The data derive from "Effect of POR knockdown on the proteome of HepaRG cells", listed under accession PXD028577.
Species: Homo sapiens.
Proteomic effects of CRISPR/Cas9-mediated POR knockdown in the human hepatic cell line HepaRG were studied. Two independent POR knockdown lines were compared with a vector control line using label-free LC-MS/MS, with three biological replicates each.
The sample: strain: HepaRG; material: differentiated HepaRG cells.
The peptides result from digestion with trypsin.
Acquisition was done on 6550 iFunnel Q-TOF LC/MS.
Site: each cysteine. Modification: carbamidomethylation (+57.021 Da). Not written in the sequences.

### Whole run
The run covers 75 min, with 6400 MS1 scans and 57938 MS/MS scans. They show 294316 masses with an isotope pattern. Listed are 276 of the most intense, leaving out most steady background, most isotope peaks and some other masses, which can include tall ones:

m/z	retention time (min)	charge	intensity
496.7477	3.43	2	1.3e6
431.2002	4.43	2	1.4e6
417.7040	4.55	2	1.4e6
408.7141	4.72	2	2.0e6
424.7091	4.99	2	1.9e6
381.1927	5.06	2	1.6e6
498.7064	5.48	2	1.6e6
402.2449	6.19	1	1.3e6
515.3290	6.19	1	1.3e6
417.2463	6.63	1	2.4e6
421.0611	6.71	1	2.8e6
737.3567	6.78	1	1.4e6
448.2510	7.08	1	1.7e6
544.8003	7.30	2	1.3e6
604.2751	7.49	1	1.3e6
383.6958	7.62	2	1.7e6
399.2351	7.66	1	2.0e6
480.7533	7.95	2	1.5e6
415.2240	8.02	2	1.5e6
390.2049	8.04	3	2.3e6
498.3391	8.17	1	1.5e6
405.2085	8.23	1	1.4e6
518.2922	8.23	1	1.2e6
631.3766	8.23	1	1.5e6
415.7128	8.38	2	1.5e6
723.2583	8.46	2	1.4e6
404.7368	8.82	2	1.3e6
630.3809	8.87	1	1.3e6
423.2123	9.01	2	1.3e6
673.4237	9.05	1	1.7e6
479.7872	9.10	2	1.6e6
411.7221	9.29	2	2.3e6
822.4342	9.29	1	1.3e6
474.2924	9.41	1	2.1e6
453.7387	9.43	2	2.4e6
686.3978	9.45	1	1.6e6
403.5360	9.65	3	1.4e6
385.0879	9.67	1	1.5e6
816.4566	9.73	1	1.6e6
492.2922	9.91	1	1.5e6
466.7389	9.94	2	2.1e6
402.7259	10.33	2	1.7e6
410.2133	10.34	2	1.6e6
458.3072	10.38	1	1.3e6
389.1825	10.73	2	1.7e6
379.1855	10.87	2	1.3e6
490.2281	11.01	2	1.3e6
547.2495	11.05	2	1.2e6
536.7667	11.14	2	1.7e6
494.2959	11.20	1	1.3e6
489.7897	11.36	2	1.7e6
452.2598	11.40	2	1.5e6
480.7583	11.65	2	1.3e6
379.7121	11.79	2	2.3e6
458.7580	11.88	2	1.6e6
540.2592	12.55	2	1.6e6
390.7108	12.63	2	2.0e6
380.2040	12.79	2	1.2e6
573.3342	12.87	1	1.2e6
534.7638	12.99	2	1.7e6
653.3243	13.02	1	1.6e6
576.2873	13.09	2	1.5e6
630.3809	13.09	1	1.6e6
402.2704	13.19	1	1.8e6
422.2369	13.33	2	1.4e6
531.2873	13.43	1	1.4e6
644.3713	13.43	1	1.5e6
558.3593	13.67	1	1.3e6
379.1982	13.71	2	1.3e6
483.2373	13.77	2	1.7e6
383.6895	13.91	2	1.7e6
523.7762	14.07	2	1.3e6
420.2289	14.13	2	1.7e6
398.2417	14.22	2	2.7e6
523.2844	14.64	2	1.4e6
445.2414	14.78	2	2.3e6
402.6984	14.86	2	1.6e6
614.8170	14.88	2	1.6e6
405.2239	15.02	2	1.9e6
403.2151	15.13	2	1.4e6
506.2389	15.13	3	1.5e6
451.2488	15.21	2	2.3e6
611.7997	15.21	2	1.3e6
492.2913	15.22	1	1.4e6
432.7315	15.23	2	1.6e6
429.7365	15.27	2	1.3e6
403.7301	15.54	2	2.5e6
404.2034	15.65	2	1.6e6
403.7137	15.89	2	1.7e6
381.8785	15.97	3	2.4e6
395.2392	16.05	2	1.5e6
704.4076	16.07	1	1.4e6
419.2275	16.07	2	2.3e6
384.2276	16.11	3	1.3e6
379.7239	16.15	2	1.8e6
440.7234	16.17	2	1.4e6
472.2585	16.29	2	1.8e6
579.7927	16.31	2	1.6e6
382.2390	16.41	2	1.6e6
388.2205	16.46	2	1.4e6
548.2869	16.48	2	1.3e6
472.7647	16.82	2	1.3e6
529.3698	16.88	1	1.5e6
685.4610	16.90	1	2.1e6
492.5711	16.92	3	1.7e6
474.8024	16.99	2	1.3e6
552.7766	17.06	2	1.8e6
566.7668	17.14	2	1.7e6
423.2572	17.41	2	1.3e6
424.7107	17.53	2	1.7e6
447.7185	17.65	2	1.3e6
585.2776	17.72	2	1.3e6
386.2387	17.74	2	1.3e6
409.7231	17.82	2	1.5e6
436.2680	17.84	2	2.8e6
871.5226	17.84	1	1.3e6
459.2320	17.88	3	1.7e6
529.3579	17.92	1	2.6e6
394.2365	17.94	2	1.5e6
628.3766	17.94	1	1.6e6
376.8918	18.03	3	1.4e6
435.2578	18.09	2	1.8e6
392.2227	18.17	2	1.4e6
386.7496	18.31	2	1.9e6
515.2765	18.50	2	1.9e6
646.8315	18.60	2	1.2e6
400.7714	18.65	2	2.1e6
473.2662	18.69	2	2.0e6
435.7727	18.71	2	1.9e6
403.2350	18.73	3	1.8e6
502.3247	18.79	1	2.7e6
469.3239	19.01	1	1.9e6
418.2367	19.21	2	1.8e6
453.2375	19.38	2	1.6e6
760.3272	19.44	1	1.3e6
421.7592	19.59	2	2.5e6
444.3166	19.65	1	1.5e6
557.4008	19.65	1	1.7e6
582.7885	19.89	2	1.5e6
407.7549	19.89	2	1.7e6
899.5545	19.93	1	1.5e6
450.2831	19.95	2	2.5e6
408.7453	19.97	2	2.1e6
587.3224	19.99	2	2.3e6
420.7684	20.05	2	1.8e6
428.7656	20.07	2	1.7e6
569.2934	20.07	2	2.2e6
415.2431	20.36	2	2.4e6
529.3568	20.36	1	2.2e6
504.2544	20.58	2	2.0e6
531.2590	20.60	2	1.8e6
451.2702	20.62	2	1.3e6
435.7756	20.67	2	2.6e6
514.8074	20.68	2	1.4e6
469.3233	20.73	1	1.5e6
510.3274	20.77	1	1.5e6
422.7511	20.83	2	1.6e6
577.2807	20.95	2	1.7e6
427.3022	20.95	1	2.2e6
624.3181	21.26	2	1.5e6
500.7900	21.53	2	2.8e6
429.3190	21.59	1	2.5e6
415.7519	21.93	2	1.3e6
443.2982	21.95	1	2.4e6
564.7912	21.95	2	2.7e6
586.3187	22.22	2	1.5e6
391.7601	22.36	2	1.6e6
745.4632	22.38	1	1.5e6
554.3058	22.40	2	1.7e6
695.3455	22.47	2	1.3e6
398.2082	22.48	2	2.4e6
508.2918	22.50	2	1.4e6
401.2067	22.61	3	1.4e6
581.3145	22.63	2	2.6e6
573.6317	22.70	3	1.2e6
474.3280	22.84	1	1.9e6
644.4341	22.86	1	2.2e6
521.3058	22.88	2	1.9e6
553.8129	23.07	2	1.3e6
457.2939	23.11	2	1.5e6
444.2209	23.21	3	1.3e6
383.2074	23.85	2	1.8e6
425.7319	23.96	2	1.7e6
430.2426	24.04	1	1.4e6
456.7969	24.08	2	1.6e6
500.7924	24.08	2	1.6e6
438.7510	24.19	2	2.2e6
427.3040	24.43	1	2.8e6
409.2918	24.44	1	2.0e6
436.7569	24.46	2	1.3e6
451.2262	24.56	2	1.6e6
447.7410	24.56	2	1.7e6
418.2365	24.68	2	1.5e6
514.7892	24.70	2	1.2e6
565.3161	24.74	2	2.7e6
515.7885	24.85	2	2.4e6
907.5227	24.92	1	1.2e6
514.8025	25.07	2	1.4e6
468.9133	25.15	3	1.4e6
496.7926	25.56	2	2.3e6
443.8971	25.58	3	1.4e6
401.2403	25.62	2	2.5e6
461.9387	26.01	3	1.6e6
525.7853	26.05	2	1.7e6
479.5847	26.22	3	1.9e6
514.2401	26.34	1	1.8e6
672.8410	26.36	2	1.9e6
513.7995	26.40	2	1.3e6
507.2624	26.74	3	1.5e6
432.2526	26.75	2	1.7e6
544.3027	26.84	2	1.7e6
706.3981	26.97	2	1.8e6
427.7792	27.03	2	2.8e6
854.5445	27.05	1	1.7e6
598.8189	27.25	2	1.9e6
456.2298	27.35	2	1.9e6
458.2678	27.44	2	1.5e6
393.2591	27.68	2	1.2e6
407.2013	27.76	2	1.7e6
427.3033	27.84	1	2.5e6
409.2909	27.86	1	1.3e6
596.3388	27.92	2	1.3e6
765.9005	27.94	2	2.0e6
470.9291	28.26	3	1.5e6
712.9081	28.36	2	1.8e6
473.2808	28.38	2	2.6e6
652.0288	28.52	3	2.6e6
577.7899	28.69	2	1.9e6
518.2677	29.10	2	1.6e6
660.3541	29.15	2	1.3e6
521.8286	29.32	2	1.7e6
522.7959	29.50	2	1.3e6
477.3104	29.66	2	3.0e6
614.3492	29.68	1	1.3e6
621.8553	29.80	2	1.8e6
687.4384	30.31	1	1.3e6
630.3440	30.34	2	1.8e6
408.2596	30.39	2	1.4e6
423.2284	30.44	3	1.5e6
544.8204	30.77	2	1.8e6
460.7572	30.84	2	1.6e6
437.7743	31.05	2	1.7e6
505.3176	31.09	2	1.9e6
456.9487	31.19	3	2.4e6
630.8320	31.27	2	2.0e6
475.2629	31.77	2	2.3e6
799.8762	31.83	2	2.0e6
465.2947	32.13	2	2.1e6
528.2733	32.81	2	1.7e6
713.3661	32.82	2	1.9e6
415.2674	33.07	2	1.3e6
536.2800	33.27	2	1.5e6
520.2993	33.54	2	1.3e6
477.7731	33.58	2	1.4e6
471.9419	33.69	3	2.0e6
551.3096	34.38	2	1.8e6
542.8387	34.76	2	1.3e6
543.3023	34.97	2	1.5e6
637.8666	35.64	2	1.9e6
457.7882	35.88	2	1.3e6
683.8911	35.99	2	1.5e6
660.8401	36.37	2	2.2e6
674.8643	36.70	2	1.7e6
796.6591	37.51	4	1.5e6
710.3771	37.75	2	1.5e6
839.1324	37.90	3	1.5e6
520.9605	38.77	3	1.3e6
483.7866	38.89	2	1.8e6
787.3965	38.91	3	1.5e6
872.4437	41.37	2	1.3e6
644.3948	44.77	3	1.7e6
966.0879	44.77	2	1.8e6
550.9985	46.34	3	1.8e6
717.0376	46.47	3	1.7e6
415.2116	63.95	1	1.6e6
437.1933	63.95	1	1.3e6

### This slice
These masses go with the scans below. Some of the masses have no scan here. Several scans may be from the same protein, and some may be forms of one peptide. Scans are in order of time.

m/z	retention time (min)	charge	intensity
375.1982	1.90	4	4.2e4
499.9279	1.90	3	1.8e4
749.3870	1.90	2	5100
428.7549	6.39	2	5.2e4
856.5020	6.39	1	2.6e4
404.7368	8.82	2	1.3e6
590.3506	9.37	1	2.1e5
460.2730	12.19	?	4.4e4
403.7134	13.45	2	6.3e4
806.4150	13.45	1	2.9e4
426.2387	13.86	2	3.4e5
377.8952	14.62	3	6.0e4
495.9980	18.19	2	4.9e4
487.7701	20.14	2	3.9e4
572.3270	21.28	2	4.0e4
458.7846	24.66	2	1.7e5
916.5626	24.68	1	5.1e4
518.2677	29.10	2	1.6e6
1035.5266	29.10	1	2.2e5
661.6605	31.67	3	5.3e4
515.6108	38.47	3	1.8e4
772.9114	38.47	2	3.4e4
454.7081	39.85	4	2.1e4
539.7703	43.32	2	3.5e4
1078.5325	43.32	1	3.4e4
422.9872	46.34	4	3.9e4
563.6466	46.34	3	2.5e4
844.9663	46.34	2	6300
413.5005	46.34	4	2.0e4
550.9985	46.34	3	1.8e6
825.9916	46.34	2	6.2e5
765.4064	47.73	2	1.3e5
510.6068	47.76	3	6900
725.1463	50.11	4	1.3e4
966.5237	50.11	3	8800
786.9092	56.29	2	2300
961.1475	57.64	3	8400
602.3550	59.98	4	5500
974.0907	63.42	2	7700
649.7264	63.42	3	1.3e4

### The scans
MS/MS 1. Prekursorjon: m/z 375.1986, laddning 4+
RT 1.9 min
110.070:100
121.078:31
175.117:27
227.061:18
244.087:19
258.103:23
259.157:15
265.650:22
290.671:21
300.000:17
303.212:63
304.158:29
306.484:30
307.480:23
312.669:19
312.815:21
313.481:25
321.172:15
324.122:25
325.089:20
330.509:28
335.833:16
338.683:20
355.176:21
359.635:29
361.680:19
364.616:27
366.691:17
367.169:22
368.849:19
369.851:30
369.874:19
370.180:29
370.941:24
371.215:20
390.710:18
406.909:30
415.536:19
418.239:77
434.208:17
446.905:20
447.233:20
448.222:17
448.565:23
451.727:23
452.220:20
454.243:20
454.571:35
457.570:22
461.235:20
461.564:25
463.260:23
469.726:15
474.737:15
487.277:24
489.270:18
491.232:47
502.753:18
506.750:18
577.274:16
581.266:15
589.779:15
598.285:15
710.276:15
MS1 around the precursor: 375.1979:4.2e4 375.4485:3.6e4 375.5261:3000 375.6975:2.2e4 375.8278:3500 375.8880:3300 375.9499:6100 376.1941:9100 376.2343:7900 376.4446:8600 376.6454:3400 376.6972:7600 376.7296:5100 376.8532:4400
Assigned peaks:
ion	m/z
y1+ +R	175.117
y2+ +K	303.212
y3+ +D	418.239
y4++ +V	259.157
y11+++	454.243
b4+	487.277
b5++ +H	312.669
b6++ +D	370.180
b7++ +Q	434.208
b8++ +N	491.232
b10++ +VD	598.285
b10-NH3++	589.779
p-NH3++++	370.941
Imm-H	110.070
Peptide call: HHVLHDQNVDKR, high, 99%

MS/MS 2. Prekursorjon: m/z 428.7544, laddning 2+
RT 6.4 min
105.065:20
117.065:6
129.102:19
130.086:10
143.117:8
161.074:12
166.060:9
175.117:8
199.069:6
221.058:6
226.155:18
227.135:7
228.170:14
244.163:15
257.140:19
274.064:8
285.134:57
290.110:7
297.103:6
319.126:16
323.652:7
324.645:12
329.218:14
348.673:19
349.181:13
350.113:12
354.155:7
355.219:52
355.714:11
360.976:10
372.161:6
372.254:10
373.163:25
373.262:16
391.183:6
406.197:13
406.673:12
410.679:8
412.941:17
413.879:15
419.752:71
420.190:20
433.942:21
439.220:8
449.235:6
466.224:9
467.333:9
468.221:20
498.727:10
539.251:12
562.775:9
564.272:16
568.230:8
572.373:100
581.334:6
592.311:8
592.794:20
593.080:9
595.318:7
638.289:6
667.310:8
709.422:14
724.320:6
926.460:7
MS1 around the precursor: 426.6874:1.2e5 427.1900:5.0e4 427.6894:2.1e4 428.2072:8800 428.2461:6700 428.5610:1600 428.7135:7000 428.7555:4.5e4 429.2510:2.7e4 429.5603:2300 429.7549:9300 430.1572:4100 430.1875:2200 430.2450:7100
Assigned peaks:
ion	m/z
y2+ +PK	244.163
y3+ +K	372.254
y5+ +SL	572.373
y6+ +H	709.422
y6++	355.219
b2+ +FH	285.134
b3+ +S	372.161
y1-H2O+	129.102
y1-NH3+	130.086
y2-H2O+	226.155
y2-NH3+	227.135
y4-H2O+	467.333
b3-H2O+	354.155
b5-H2O+	595.318
a2+	257.140
p-H2O++	419.752
Peptide call: FHSLKPK, fairly high, 95%

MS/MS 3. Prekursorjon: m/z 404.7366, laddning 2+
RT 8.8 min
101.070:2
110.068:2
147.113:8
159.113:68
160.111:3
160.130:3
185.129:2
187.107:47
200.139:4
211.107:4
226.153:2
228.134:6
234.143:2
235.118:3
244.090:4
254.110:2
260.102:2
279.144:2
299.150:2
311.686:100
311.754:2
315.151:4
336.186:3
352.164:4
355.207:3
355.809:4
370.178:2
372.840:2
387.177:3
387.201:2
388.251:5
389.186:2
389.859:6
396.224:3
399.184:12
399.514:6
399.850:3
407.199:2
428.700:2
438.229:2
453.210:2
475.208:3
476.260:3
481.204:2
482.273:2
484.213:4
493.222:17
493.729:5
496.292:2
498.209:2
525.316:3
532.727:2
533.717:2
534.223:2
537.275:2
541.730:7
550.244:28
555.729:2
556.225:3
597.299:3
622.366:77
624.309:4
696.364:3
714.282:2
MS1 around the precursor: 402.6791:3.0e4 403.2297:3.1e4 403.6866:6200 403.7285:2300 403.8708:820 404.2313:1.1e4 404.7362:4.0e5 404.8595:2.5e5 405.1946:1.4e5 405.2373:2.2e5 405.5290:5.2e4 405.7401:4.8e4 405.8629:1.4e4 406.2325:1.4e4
Assigned peaks:
ion	m/z
y1+ +K	147.113
y3+ +LQ	388.251
y4+ +H	525.316
y5+ +P	622.366
y5++	311.686
b2+ +SV	187.107
a2+	159.113
p-NH3++	396.224
int(PH)	235.118
int(PHLQ)	476.260
Imm-Q	101.070
Imm-H	110.068
Peptide call: SVPHLQK, low, 55%; or other, low, 45%

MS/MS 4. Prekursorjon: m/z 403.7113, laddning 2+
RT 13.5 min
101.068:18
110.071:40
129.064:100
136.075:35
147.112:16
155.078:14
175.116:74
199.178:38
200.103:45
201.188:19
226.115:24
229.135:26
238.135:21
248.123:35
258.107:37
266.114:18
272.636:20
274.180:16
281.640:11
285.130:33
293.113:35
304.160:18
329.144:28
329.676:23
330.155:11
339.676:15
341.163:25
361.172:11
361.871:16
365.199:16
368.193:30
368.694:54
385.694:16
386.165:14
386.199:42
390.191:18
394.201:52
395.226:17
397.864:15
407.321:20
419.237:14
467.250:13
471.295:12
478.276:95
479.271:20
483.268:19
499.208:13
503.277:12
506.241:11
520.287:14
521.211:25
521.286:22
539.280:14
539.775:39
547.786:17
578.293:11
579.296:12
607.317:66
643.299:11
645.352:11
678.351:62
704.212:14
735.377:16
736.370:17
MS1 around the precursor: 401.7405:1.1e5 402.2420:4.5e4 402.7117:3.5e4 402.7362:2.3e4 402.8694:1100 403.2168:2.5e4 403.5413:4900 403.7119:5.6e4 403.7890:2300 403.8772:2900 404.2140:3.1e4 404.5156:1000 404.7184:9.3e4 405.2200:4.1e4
Assigned peaks:
ion	m/z
y1+ +R	175.116
y4+ +GFV	478.276
y5+ +E	607.317
y5++	304.160
y6+ +A	678.351
y6++	339.676
y7+ +G	735.377
y7++	368.193
b2+ +AG	129.064
b3+ +A	200.103
b4+ +E	329.144
b5+ +G	386.165
int(GAE)	258.107
Peptide call: AGAEGFVR, high, 99%

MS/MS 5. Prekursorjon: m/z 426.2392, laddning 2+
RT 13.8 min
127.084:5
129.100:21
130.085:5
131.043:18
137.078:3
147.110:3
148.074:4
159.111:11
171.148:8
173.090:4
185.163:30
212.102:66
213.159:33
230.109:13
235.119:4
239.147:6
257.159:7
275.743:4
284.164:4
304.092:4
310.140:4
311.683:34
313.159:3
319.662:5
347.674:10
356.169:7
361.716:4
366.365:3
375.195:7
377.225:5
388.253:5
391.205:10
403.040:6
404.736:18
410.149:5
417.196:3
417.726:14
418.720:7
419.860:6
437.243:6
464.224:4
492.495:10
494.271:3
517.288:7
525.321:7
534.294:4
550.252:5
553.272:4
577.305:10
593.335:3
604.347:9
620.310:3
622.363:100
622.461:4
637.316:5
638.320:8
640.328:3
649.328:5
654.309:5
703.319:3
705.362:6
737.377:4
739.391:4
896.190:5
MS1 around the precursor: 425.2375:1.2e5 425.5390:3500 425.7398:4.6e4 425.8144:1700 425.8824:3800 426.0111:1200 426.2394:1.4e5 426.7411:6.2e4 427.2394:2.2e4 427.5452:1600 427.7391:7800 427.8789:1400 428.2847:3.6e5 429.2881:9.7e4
Assigned peaks:
ion	m/z
y1+ +K	147.110
y3+ +LQ	388.253
y4+ +H	525.321
y5+ +P	622.363
y5++	311.683
b1+ +(+43.01)-S	131.043
b2+ +V	230.109
b4+ +PH	464.224
b5+ +L	577.305
b6+ +Q	705.362
y1-H2O+	129.100
y1-NH3+	130.085
y2-H2O+	257.159
b2-H2O+	212.102
p-NH3++	417.726
int(PH)	235.119
Peptide call: (+43.01)-SVPHLQK, medium, 70%; or other, very low, 30%

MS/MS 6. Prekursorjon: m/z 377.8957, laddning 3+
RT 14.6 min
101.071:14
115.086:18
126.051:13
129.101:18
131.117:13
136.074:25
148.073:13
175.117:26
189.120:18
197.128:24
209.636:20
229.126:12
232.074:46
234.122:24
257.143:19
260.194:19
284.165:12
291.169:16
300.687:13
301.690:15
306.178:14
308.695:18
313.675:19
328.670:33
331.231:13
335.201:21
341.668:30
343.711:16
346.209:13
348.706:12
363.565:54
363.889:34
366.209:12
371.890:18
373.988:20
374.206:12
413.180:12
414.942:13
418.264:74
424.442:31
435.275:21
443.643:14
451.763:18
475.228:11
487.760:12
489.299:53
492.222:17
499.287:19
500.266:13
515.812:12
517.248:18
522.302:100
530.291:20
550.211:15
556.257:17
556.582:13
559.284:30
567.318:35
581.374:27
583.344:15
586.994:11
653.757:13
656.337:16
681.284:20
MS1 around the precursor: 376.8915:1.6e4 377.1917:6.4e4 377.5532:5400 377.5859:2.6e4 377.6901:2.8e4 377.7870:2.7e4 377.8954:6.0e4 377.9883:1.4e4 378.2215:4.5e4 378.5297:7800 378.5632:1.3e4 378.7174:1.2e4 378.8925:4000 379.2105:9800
Assigned peaks:
ion	m/z
y2+ +LK	260.194
y3+ +A	331.231
y4+ +S	418.264
y4++	209.636
y5+ +A	489.299
y6++ +L	301.690
y7++ +E	366.209
y8++ +K(+43.01)	451.763
y9++ +K	515.812
b4+	530.291
y1-H2O+	129.101
b5-NH3++	313.675
b6-H2O++	348.706
p-H2O+++	371.890
Peptide call: TKK(+43.01)ELASALK, medium, 65%; or TK(+43.01)KELASALK, very low, 25%
Positional isomers that this scan does not fully resolve.

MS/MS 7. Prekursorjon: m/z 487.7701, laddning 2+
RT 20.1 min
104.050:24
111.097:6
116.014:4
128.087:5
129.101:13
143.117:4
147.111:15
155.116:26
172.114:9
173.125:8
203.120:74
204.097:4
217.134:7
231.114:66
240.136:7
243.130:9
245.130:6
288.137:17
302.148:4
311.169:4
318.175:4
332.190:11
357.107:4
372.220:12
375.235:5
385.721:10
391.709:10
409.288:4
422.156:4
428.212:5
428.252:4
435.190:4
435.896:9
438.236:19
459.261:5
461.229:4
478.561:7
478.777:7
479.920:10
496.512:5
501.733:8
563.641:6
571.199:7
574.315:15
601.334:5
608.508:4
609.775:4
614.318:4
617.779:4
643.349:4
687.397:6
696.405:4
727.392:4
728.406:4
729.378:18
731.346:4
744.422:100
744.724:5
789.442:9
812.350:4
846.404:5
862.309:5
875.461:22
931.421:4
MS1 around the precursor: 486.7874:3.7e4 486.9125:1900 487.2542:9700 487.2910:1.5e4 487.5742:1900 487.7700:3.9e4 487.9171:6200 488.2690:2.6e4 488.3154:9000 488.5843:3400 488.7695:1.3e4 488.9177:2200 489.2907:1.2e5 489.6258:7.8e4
Assigned peaks:
ion	m/z
y1+ +K	147.111
y3+ +GQ	332.190
y4+ +E	461.229
y5+ +I	574.315
y6+ +L	687.397
y7+ +G	744.422
y8+ +M	875.461
y8++	438.236
b2+ +VM	231.114
b3+ +G	288.137
b6+ +LIE	643.349
y1-H2O+	129.101
y7-NH3+	727.392
a2+	203.120
int(IE)	243.130
int(IEGQ)	428.212
Imm-M	104.050
Peptide call: VMGLIEGQK, high, 99%

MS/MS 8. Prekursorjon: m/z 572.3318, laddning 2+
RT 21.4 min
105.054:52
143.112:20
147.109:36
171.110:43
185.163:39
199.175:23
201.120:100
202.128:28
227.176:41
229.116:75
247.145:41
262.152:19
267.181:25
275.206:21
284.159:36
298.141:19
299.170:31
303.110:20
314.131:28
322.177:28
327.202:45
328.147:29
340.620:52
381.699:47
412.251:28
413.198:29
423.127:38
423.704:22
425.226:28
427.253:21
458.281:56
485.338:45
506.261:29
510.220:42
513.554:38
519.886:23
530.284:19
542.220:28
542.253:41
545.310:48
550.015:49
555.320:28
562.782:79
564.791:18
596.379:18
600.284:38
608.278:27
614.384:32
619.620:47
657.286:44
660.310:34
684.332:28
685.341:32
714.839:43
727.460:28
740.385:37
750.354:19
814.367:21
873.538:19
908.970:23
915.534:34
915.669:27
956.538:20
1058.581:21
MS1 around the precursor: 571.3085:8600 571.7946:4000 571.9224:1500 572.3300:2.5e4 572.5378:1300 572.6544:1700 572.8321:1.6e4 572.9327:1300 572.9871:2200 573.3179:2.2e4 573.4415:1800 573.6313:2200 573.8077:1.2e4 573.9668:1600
Assigned peaks:
ion	m/z
y1+ +K	147.109
y2+ +K	275.206
y4+ +PL	485.338
y5+ +E	614.384
y6+ +I	727.460
y8+ +ST	915.534
y8++	458.281
b2+ +DL	229.116
b5+ +STI	530.284
y5-H2O+	596.379
b3-H2O+	298.141
a2+	201.120
Peptide call: DLSTIEPLKK, low, 50%; or DISTLEPLKK, low, 50%
These differ only by I and L, which have the same mass.

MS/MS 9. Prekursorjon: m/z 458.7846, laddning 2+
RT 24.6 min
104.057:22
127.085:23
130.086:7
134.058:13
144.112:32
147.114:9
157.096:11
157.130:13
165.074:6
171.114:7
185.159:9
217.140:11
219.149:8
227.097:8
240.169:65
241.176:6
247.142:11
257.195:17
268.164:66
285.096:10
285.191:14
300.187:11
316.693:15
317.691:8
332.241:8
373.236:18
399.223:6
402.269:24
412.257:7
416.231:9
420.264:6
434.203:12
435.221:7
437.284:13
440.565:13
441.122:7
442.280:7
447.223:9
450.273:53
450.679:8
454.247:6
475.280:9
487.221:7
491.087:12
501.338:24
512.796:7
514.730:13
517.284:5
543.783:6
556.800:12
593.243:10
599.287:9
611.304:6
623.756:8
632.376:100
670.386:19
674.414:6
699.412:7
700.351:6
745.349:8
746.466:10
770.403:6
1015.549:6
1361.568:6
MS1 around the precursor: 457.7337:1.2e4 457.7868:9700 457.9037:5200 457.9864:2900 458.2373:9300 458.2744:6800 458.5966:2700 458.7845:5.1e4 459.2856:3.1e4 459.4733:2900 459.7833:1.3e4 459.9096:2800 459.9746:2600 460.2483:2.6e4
Assigned peaks:
ion	m/z
y1+ +K	147.114
y4+ +ALA	402.269
y5+ +V	501.338
y6+ +M	632.376
y6++	316.693
y7++ +L	373.236
b2+ +K(+43.01)L	285.191
b3+ +M	416.231
y1-NH3+	130.086
b2-NH3+	268.164
a1+	144.112
a2+	257.195
p-NH3++	450.273
int(VA)	171.114
Peptide call: K(+43.01)LMVALAK, fairly high, 85%; or other, very low, 15%

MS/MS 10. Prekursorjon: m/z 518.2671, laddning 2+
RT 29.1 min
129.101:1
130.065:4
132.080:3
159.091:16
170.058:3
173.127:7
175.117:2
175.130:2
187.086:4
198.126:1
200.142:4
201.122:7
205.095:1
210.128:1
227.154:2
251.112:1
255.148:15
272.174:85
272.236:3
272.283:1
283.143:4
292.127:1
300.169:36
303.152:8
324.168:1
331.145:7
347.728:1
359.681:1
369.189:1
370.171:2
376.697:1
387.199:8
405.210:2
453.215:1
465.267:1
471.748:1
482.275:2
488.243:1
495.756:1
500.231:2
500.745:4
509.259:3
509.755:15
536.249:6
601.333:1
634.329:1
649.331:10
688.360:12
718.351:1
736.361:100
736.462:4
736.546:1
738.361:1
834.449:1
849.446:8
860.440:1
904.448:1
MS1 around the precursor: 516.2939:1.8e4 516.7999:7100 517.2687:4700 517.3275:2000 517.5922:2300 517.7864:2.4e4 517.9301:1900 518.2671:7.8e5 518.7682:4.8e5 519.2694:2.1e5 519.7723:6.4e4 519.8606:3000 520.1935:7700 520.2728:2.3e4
Assigned peaks:
ion	m/z
y1+ +R	175.117
y3+ +TE	405.210
y4+ +M	536.249
y5+ +I	649.331
y6+ +S	736.361
y7+ +I	849.446
b2+ +WI	300.169
b3+ +S	387.199
y6-H2O+	718.351
y6-H2O++	359.681
b3-H2O+	369.189
b4-H2O+	482.275
a2+	272.174
p-H2O++	509.259
p-NH3++	509.755
int(IS-CO)	173.127
int(IS)	201.122
Imm-W	159.091
Peptide call: WISIMTER, high, 99%

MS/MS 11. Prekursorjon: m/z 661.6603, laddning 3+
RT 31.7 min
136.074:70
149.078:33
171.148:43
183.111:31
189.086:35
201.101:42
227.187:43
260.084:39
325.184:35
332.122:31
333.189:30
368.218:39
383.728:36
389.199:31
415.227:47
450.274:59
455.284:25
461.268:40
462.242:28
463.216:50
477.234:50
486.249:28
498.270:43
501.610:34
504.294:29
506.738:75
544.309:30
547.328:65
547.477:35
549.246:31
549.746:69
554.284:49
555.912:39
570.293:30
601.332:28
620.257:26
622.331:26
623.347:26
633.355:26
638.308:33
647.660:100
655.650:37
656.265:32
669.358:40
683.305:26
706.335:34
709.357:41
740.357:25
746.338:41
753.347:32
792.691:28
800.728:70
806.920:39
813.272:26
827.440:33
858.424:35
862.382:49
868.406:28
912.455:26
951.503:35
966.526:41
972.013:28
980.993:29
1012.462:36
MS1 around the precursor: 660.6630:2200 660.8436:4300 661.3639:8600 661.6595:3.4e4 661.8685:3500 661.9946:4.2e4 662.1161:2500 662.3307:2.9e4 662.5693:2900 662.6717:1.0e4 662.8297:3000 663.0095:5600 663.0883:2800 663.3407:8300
Assigned peaks:
ion	m/z
y3+ +FRK	450.274
y5+ +GD	622.331
y6+ +S	709.357
y8++ +DT	463.216
y9+ +S	1012.462
y9++	506.738
b2+ +(+43.01)-TD	260.084
b7+	858.424
b8++ +I	486.249
y10-H2O++	554.284
p-H2O+++	655.650
Peptide call: (+43.01)-TDLEKDIISDTSGDFRK, very low, 30%; or other, medium, 70%

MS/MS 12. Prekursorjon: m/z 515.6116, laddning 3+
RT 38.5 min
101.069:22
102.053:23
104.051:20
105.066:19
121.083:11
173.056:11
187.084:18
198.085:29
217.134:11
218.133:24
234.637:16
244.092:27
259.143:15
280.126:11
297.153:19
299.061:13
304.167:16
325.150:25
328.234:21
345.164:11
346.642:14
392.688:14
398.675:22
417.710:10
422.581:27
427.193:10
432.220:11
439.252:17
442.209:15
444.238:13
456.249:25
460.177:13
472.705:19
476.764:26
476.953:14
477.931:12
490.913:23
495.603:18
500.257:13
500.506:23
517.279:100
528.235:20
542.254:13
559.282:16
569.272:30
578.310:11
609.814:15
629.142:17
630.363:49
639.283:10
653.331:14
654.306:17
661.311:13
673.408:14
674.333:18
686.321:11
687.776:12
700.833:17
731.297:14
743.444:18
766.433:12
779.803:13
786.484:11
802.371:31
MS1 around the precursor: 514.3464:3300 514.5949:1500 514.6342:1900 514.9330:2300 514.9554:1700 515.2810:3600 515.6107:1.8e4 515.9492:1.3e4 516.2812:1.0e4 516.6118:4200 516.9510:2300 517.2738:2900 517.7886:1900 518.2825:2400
Assigned peaks:
ion	m/z
y4+	517.279
y4++	259.143
y5+ +L	630.363
y6+ +I	743.444
b2+ +EN	244.092
b4+ +VI	456.249
b7+ +MSQ	802.371
y4-NH3+	500.257
b3-H2O+	325.150
b5-H2O+	569.272
a1+	102.053
Imm-Q	101.069
Imm-M	104.051
Peptide call: ENVIMSQILPCIK, fairly high, 90%

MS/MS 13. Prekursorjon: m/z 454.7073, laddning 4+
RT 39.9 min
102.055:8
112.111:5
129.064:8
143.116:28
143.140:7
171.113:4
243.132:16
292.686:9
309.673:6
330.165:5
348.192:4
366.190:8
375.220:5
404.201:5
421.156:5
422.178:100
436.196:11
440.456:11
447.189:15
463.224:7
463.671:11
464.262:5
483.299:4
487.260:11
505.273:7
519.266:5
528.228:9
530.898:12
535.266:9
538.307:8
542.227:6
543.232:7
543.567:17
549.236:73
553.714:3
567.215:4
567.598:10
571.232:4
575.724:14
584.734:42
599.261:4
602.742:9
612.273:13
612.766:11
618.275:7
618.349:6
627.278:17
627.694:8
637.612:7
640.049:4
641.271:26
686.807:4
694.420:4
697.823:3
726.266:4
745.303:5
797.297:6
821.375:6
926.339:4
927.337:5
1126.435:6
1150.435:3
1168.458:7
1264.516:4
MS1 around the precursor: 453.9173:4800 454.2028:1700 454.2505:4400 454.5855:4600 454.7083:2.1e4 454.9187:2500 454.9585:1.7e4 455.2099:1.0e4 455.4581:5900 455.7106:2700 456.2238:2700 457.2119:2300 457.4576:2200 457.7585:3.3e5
Assigned peaks:
ion	m/z
y3+ +CSR	422.178
y4+ +I	535.266
y11++	686.807
b2+ +GL	171.113
b9+	926.339
b11+ +IE	1168.458
b11-H2O+	1150.435
a2+	143.116
Imm-E	102.055
Peptide call: GLGTDEDSLIEIICSR, carrying a calcium ion in place of two protons (+37.947 Da) at an undetermined site, low, 40%; or other, low, 60%

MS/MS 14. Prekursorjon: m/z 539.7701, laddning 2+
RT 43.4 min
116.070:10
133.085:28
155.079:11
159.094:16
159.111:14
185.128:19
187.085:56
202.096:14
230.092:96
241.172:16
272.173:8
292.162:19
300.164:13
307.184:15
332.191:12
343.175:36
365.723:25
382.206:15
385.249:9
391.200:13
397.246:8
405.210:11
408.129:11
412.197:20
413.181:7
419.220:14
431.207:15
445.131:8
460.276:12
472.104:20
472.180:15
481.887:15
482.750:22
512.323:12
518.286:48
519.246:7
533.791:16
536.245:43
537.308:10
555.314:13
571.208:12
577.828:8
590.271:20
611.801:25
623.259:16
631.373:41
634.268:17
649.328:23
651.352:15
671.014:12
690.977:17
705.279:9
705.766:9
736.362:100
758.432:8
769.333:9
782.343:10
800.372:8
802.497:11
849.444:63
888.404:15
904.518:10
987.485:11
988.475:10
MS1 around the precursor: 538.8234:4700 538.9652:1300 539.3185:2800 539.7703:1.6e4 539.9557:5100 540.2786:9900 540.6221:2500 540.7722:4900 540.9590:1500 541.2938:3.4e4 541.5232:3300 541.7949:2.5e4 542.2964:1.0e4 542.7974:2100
Against scan 10, the neutral mass is about 43.01 Da heavier. The peaks in common include that scan's y3+, y4+, y5+, y6+ and y7+. Moved by the same mass: scan 10's b2+ to 343.175.
Assigned peaks:
ion	m/z
y3+ +TER	405.210
y4+ +M	536.245
y5+ +I	649.328
y6+ +S	736.362
y7+ +I	849.444
b1+ +(+43.01)-W	230.092
b2+ +I	343.175
b3-H2O+	412.197
a1+	202.096
Imm-W	159.094
Peptide call: (+43.01)-WISIMTER, fairly high, 90%

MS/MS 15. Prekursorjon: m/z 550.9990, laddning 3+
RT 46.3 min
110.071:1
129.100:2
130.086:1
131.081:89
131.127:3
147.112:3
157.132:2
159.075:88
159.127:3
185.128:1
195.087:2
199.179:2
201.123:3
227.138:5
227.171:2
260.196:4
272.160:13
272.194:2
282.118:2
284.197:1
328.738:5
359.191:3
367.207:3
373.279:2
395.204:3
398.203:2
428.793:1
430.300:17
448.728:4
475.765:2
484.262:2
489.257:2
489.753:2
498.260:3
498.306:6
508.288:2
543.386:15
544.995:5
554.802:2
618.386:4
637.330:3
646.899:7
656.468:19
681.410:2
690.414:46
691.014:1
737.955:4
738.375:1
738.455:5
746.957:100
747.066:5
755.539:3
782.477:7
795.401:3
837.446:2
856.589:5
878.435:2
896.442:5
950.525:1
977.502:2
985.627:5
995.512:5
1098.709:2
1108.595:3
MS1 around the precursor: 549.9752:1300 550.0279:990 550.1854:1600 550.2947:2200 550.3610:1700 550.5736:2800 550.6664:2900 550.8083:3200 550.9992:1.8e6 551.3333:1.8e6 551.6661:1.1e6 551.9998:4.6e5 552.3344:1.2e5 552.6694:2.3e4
Assigned peaks:
ion	m/z
y1+ +K	147.112
y2+ +L	260.196
y3+ +L	373.279
y4+ +G	430.300
y5+ +L	543.386
y5++	272.194
y6+ +I	656.468
y6++	328.738
y7+ +V	755.539
y8+ +T	856.589
y8++	428.793
y9+ +E	985.627
y10+ +L	1098.709
y11++ +H	618.386
y12++ +G	646.899
y13++ +S	690.414
y14++ +L	746.957
y14+++	498.306
y15++ +A	782.477
b2+ +SA	159.075
b3+ +L	272.160
b4+ +S	359.191
b8+	795.401
b8++	398.203
b9+ +T	896.442
b9++	448.728
b10+ +V	995.512
b10++	498.260
b11+ +I	1108.595
b11++	554.802
y1-H2O+	129.100
y1-NH3+	130.086
y13-H2O++	681.410
y14-H2O++	737.955
b9-H2O+	878.435
b10-H2O+	977.502
b10-H2O++	489.257
a2+	131.081
p-H2O+++	544.995
int(AL-CO)	157.132
int(AL)	185.128
int(GH)	195.087
int(LS)	201.123
int(SGH)	282.118
int(ILG)	284.197
int(LSGH)	395.204
Imm-H	110.071
y14-H2O++ iso1	738.455
Peptide call: SALSGHLETVILGLLK, high, 99%

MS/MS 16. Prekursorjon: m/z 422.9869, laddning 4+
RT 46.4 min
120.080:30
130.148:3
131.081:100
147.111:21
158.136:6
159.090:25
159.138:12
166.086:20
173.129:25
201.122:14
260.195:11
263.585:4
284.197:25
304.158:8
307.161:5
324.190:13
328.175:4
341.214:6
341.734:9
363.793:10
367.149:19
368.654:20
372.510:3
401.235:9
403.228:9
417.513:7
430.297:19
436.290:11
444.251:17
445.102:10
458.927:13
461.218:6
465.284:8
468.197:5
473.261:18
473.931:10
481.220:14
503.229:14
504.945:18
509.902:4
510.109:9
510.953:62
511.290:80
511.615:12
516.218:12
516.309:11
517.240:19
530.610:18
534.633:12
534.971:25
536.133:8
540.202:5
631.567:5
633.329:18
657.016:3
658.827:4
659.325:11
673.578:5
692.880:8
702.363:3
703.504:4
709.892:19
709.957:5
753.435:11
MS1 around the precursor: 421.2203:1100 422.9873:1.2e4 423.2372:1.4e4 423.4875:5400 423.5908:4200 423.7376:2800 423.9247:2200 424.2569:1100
Against scan 15, this peptide measures about 37.94 Da heavier. Recurring here: scan 15's y1+, y2+ and y4+. Moved by the same mass, divided by the ion's charge: that scan's b10++ to 517.240, y14+++ to 510.953.
Assigned peaks:
ion	m/z
y1+ +K	147.111
y2+ +L	260.195
y4+ +GL	430.297
y12+++	444.251
y13+++ +S	473.261
y14+++ +L	510.953
y15+++ +A	534.633
b10++	517.240
b13++ +ILG	658.827
a2+	131.081
int(ILG)	284.197
y14+++ iso1	511.290
Peptide call: SALSGHLETVILGLLK + a calcium ion in place of two protons (+37.947 Da) (site open), fairly high, 90%

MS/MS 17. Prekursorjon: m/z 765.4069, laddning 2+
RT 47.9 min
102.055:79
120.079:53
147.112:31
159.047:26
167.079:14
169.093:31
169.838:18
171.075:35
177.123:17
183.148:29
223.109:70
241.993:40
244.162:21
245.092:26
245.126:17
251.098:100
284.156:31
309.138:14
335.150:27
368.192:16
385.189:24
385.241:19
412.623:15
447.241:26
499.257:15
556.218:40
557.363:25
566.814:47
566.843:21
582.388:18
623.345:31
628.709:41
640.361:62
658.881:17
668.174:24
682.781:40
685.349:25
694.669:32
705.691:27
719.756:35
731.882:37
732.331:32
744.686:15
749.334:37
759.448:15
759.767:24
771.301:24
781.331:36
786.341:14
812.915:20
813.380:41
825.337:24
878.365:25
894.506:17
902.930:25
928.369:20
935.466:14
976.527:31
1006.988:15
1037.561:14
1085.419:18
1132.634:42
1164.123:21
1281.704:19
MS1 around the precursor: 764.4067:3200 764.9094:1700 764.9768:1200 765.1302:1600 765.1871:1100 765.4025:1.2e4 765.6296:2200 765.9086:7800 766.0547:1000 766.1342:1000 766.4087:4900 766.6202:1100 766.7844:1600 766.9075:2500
Assigned peaks:
ion	m/z
y1+ +K	147.112
y2+ +P	244.162
y5+ +VLT	557.363
y7+ +MA	759.448
y10+ +PYL	1132.634
y11++ +F	640.361
b2+ +SY	251.098
a2+	223.109
int(AVLT)	385.241
Imm-F	120.079
Peptide call: SYFPYLMAVLTPK, high, 99%

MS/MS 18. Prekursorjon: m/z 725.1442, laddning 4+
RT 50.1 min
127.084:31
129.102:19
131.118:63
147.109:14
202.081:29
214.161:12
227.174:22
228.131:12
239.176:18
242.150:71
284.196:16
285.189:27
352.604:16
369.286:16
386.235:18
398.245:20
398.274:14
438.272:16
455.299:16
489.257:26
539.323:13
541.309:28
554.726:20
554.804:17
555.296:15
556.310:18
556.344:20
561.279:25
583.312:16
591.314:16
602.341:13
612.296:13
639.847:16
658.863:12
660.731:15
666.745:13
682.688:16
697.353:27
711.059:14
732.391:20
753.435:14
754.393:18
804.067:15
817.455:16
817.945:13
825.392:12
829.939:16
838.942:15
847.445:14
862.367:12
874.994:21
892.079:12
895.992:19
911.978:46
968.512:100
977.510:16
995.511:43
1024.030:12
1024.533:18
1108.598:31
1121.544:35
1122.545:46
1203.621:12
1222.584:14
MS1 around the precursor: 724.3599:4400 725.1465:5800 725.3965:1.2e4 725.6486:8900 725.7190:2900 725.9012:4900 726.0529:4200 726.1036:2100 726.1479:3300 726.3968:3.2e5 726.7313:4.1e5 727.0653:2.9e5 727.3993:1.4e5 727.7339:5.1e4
Assigned peaks:
ion	m/z
y7+	825.392
y10+ +PAQ	1121.544
y10++	561.279
y11+ +T	1222.584
y12++ +K(+43.01)	697.353
y15++ +GLL	838.942
b10+	995.511
b11+ +I	1108.598
b11++	554.804
b13++ +LG	639.847
y1-H2O+	129.102
y15-H2O++	829.939
b10-H2O+	977.510
b10-H2O++	489.257
b12-H2O++	602.341
int(ILG)	284.196
int(LK(+43.01)T)	386.235
int(LLK(+43.01))	398.274
int(GLLK(+43.01))	455.299
y10+ iso1	1122.545
Peptide call: SALSGHLETVILGLLK(+43.01)TPAQYDASELK, very low, 35%; or other, medium, 65%

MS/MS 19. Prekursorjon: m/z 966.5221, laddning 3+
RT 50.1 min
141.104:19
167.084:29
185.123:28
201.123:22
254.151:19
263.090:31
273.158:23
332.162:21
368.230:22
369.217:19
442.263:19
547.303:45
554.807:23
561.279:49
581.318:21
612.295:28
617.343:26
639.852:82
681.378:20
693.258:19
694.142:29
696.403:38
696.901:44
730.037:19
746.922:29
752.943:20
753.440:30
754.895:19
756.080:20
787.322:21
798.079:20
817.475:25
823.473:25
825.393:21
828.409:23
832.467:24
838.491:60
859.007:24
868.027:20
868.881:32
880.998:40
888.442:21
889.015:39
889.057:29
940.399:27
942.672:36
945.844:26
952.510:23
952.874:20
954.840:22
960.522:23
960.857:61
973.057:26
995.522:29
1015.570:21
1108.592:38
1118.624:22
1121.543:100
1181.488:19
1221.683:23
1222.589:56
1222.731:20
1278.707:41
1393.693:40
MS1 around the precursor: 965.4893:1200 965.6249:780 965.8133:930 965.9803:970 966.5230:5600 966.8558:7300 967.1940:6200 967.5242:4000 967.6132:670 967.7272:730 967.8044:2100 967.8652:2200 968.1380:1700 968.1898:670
Assigned peaks:
ion	m/z
y5+	547.303
y7+ +YD	825.393
y10+ +PAQ	1121.543
y10++	561.279
y11+ +T	1222.589
y12+ +K(+43.01)	1393.693
b10+	995.522
b11+ +I	1108.592
b11++	554.807
b12+ +L	1221.683
b13+ +G	1278.707
b13++	639.852
b14++ +L	696.403
b15++ +L	752.943
b16++ +K(+43.01)	838.491
b17++ +T	889.015
b19++ +PA	973.057
b21++ +QY	1118.624
b3-H2O+	254.151
p-H2O+++	960.522
p-NH3+++	960.857
int(LS)	201.123
int(K(+43.01)T)	273.158
b14++ iso1	696.901
b15++ iso1	753.440
Peptide call: SALSGHLETVILGLLK(+43.01)TPAQYDASELK, low, 40%; or other, low, 60%

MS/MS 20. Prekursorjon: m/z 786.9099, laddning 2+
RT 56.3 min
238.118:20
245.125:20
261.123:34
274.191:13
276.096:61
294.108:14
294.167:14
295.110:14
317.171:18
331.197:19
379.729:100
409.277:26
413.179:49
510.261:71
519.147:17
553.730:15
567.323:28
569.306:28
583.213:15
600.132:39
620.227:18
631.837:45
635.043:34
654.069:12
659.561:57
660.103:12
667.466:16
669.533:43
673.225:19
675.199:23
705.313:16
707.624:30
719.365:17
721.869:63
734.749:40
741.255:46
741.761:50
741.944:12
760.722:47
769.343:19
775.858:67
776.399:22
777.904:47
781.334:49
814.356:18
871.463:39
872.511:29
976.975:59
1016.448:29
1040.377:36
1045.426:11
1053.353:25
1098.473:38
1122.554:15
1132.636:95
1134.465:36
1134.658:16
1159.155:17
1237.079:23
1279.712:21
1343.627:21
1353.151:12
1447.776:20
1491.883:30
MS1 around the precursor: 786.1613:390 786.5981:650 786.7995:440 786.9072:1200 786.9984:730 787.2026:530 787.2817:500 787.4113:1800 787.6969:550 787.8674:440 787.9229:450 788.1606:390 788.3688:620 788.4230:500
Assigned peaks:
ion	m/z
y8+	872.511
y10+ +PY	1132.636
y11+ +F	1279.712
b2+ +(+43.01)-SY	294.108
b6+	814.356
b8+ +MA	1016.448
y11-NH3++	631.837
b2-H2O+	276.096
a3+	413.179
p-H2O++	777.904
Peptide call: (+43.01)-SYFPYLMAVLTPK, very low, 35%; or other, medium, 65%

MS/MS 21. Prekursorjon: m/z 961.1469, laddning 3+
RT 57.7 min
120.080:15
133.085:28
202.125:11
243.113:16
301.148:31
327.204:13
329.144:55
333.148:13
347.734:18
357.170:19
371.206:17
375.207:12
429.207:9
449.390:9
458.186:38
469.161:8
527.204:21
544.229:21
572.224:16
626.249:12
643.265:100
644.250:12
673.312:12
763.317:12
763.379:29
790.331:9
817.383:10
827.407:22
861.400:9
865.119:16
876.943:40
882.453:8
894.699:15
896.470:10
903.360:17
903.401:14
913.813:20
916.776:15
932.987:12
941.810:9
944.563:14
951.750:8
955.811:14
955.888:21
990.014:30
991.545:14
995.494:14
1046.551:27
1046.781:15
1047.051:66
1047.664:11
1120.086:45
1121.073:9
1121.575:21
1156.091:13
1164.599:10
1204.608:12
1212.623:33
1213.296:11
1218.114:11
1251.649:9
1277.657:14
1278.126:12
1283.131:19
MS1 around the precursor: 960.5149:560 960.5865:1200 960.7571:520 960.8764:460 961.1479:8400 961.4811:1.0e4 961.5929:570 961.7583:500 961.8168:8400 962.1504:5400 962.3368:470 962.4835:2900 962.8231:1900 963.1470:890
Assigned peaks:
ion	m/z
y10+	1251.649
y15++	932.987
y16++ +N	990.014
y17++ +L	1046.551
y18++ +F	1120.086
y20++ +NA	1212.623
b3+ +(+43.01)-GDL	329.144
b4+ +E	458.186
b5+ +N	572.224
b6+ +A	643.265
b7+ +F	790.331
a3+	301.148
int(NLV)	327.204
Imm-F	120.080
Peptide call: (+43.01)-GDLENAFLNLVQCIQNKPLYFADR, low, 40%; or other, low, 60%

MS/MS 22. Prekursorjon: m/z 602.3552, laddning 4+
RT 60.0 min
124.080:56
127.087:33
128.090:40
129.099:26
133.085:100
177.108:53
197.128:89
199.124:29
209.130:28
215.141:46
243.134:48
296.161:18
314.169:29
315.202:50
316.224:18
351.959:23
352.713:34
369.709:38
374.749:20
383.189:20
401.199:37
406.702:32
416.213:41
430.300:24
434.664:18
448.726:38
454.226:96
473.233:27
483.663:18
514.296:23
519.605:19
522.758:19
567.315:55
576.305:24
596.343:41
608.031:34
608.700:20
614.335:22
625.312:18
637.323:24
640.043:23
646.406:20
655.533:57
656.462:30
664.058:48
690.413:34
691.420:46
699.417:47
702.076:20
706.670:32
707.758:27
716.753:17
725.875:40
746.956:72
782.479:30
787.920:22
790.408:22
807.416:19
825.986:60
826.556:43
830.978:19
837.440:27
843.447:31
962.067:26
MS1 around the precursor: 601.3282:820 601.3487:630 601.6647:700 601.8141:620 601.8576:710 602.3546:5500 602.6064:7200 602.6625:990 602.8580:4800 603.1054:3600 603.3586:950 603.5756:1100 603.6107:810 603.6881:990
Assigned peaks:
ion	m/z
y4+	430.300
y6+ +IL	656.462
y13++	690.413
y14++ +L	746.956
y15++ +A	782.479
y16++ +S	825.986
y17+++ +K(+43.01)	608.031
b2+ +EL	243.134
b3+ +A	314.169
b4+ +S	401.199
b8+	843.447
b10++ +AL	514.296
b3-H2O+	296.161
b4-H2O+	383.189
b5-H2O+	454.226
b6-H2O+	567.315
b7-H2O++	369.709
a2+	215.141
Peptide call: ELASALK(+43.01)SALSGHLETVILGLLK, low, 40%; or other, low, 60%

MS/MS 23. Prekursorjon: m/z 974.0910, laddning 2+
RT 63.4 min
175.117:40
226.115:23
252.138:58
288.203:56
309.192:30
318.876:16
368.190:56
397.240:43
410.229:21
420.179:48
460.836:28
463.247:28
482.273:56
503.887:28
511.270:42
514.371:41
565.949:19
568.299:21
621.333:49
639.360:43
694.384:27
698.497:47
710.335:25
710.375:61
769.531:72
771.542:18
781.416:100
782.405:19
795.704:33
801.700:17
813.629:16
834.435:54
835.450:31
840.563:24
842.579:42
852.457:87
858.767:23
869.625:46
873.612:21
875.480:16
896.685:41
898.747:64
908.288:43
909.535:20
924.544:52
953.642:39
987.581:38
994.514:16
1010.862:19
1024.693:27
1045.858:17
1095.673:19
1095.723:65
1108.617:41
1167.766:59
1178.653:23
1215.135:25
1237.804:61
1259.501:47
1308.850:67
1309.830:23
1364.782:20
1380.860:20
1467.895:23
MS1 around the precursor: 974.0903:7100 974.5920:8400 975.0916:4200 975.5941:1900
Assigned peaks:
ion	m/z
y1+ +R	175.117
y2+ +L	288.203
y4+ +LL	514.371
y6+ +AL	698.497
y7+ +A	769.531
y8+ +A	840.563
y9+ +L	953.642
y10+ +A	1024.693
y11+ +A	1095.723
y13+ +AA	1237.804
y14+ +A	1308.850
b3+ +AGP	226.115
b5+ +AA	368.190
b7+ +LS	568.299
b9+ +AA	710.375
b10+ +A	781.416
b11+ +A	852.457
b13+ +AA	994.514
b15+ +LA	1178.653
b8-H2O+	621.333
b11-H2O+	834.435
Peptide call: AGPAALSAAAAAALAAALLLLR, high, 99%

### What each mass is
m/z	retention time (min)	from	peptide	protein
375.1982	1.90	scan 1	HHVLHDQNVDKR	OGDH
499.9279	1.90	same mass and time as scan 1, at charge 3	HHVLHDQNVDKR	OGDH
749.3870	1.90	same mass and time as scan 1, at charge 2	HHVLHDQNVDKR	OGDH
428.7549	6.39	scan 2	FHSLKPK	EHD2 (or a close relative)
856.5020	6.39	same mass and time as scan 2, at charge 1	FHSLKPK	EHD2 (or a close relative)
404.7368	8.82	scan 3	SVPHLQK (uncertain)	ANXA2 (or a close relative), if the peptide is right
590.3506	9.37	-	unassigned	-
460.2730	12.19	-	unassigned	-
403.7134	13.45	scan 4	AGAEGFVR	HTATIP2
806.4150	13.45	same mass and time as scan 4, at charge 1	AGAEGFVR	HTATIP2
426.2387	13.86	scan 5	(+43.01)-SVPHLQK (uncertain)	ANXA2 (or a close relative), if the peptide is right
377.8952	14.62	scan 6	TKK(+43.01)ELASALK (site uncertain)	ANXA2 (or a close relative)
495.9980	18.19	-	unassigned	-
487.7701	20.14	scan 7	VMGLIEGQK	ALDH3A1
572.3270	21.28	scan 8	DLSTIEPLKK (I or L uncertain)	ANP32A (or a close relative)
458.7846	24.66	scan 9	K(+43.01)LMVALAK	ANXA2 (or a close relative)
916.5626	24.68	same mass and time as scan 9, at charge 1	K(+43.01)LMVALAK	ANXA2 (or a close relative)
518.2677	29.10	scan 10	WISIMTER	ANXA2 (or a close relative)
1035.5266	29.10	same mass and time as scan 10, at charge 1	WISIMTER	ANXA2 (or a close relative)
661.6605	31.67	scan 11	(+43.01)-TDLEKDIISDTSGDFRK (only a guess)	ANXA2 (or a close relative), if the peptide is right
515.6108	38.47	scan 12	ENVIMSQILPCIK	PPP2R1A
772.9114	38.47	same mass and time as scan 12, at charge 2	ENVIMSQILPCIK	PPP2R1A
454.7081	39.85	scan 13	GLGTDEDSLIEIICSR with a calcium ion in place of two protons (+37.947 Da); the site is not settled (only a guess)	ANXA2 (or a close relative), if the peptide is right
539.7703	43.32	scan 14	(+43.01)-WISIMTER	ANXA2 (or a close relative)
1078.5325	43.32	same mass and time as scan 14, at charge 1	(+43.01)-WISIMTER	ANXA2 (or a close relative)
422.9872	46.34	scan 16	SALSGHLETVILGLLK and a calcium ion in place of two protons (+37.947 Da), position not fixed by the fragments	ANXA2 (or a close relative)
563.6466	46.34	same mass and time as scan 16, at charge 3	SALSGHLETVILGLLK + a calcium ion in place of two protons (+37.947 Da) (site open)	ANXA2 (or a close relative)
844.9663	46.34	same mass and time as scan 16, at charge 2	SALSGHLETVILGLLK + a calcium ion in place of two protons (+37.947 Da) (site open)	ANXA2 (or a close relative)
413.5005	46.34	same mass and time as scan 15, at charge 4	SALSGHLETVILGLLK	ANXA2 (or a close relative)
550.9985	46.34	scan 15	SALSGHLETVILGLLK	ANXA2 (or a close relative)
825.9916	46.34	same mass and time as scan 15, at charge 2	SALSGHLETVILGLLK	ANXA2 (or a close relative)
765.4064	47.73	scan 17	SYFPYLMAVLTPK	TMT1B
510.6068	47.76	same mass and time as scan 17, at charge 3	SYFPYLMAVLTPK	TMT1B
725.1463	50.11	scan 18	SALSGHLETVILGLLK(+43.01)TPAQYDASELK (only a guess)	ANXA2 (or a close relative), if the peptide is right
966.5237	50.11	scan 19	SALSGHLETVILGLLK(+43.01)TPAQYDASELK (only a guess)	ANXA2 (or a close relative), if the peptide is right
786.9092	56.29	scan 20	(+43.01)-SYFPYLMAVLTPK (only a guess)	TMT1B, if the peptide is right
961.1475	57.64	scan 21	(+43.01)-GDLENAFLNLVQCIQNKPLYFADR (only a guess)	ANXA2, if the peptide is right
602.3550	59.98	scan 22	ELASALK(+43.01)SALSGHLETVILGLLK (only a guess)	ANXA2 (or a close relative), if the peptide is right
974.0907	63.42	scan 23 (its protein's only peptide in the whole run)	AGPAALSAAAAAALAAALLLLR	HTATIP2 (rests on one peptide)
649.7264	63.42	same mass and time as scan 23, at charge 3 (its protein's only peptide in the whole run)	AGPAALSAAAAAALAAALLLLR	HTATIP2 (rests on one peptide)

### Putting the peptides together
- Scans 6, 9, 10, 14, 15 and 16: 4 peptides of Annexin A2 (ANXA2, P07355). These scans cover residues 79-104, 169-176 and 213-220 of its 339 residues. Each could also come from a close relative. Scans 3, 5, 11, 13, 18, 19, 21 and 22 may belong here too.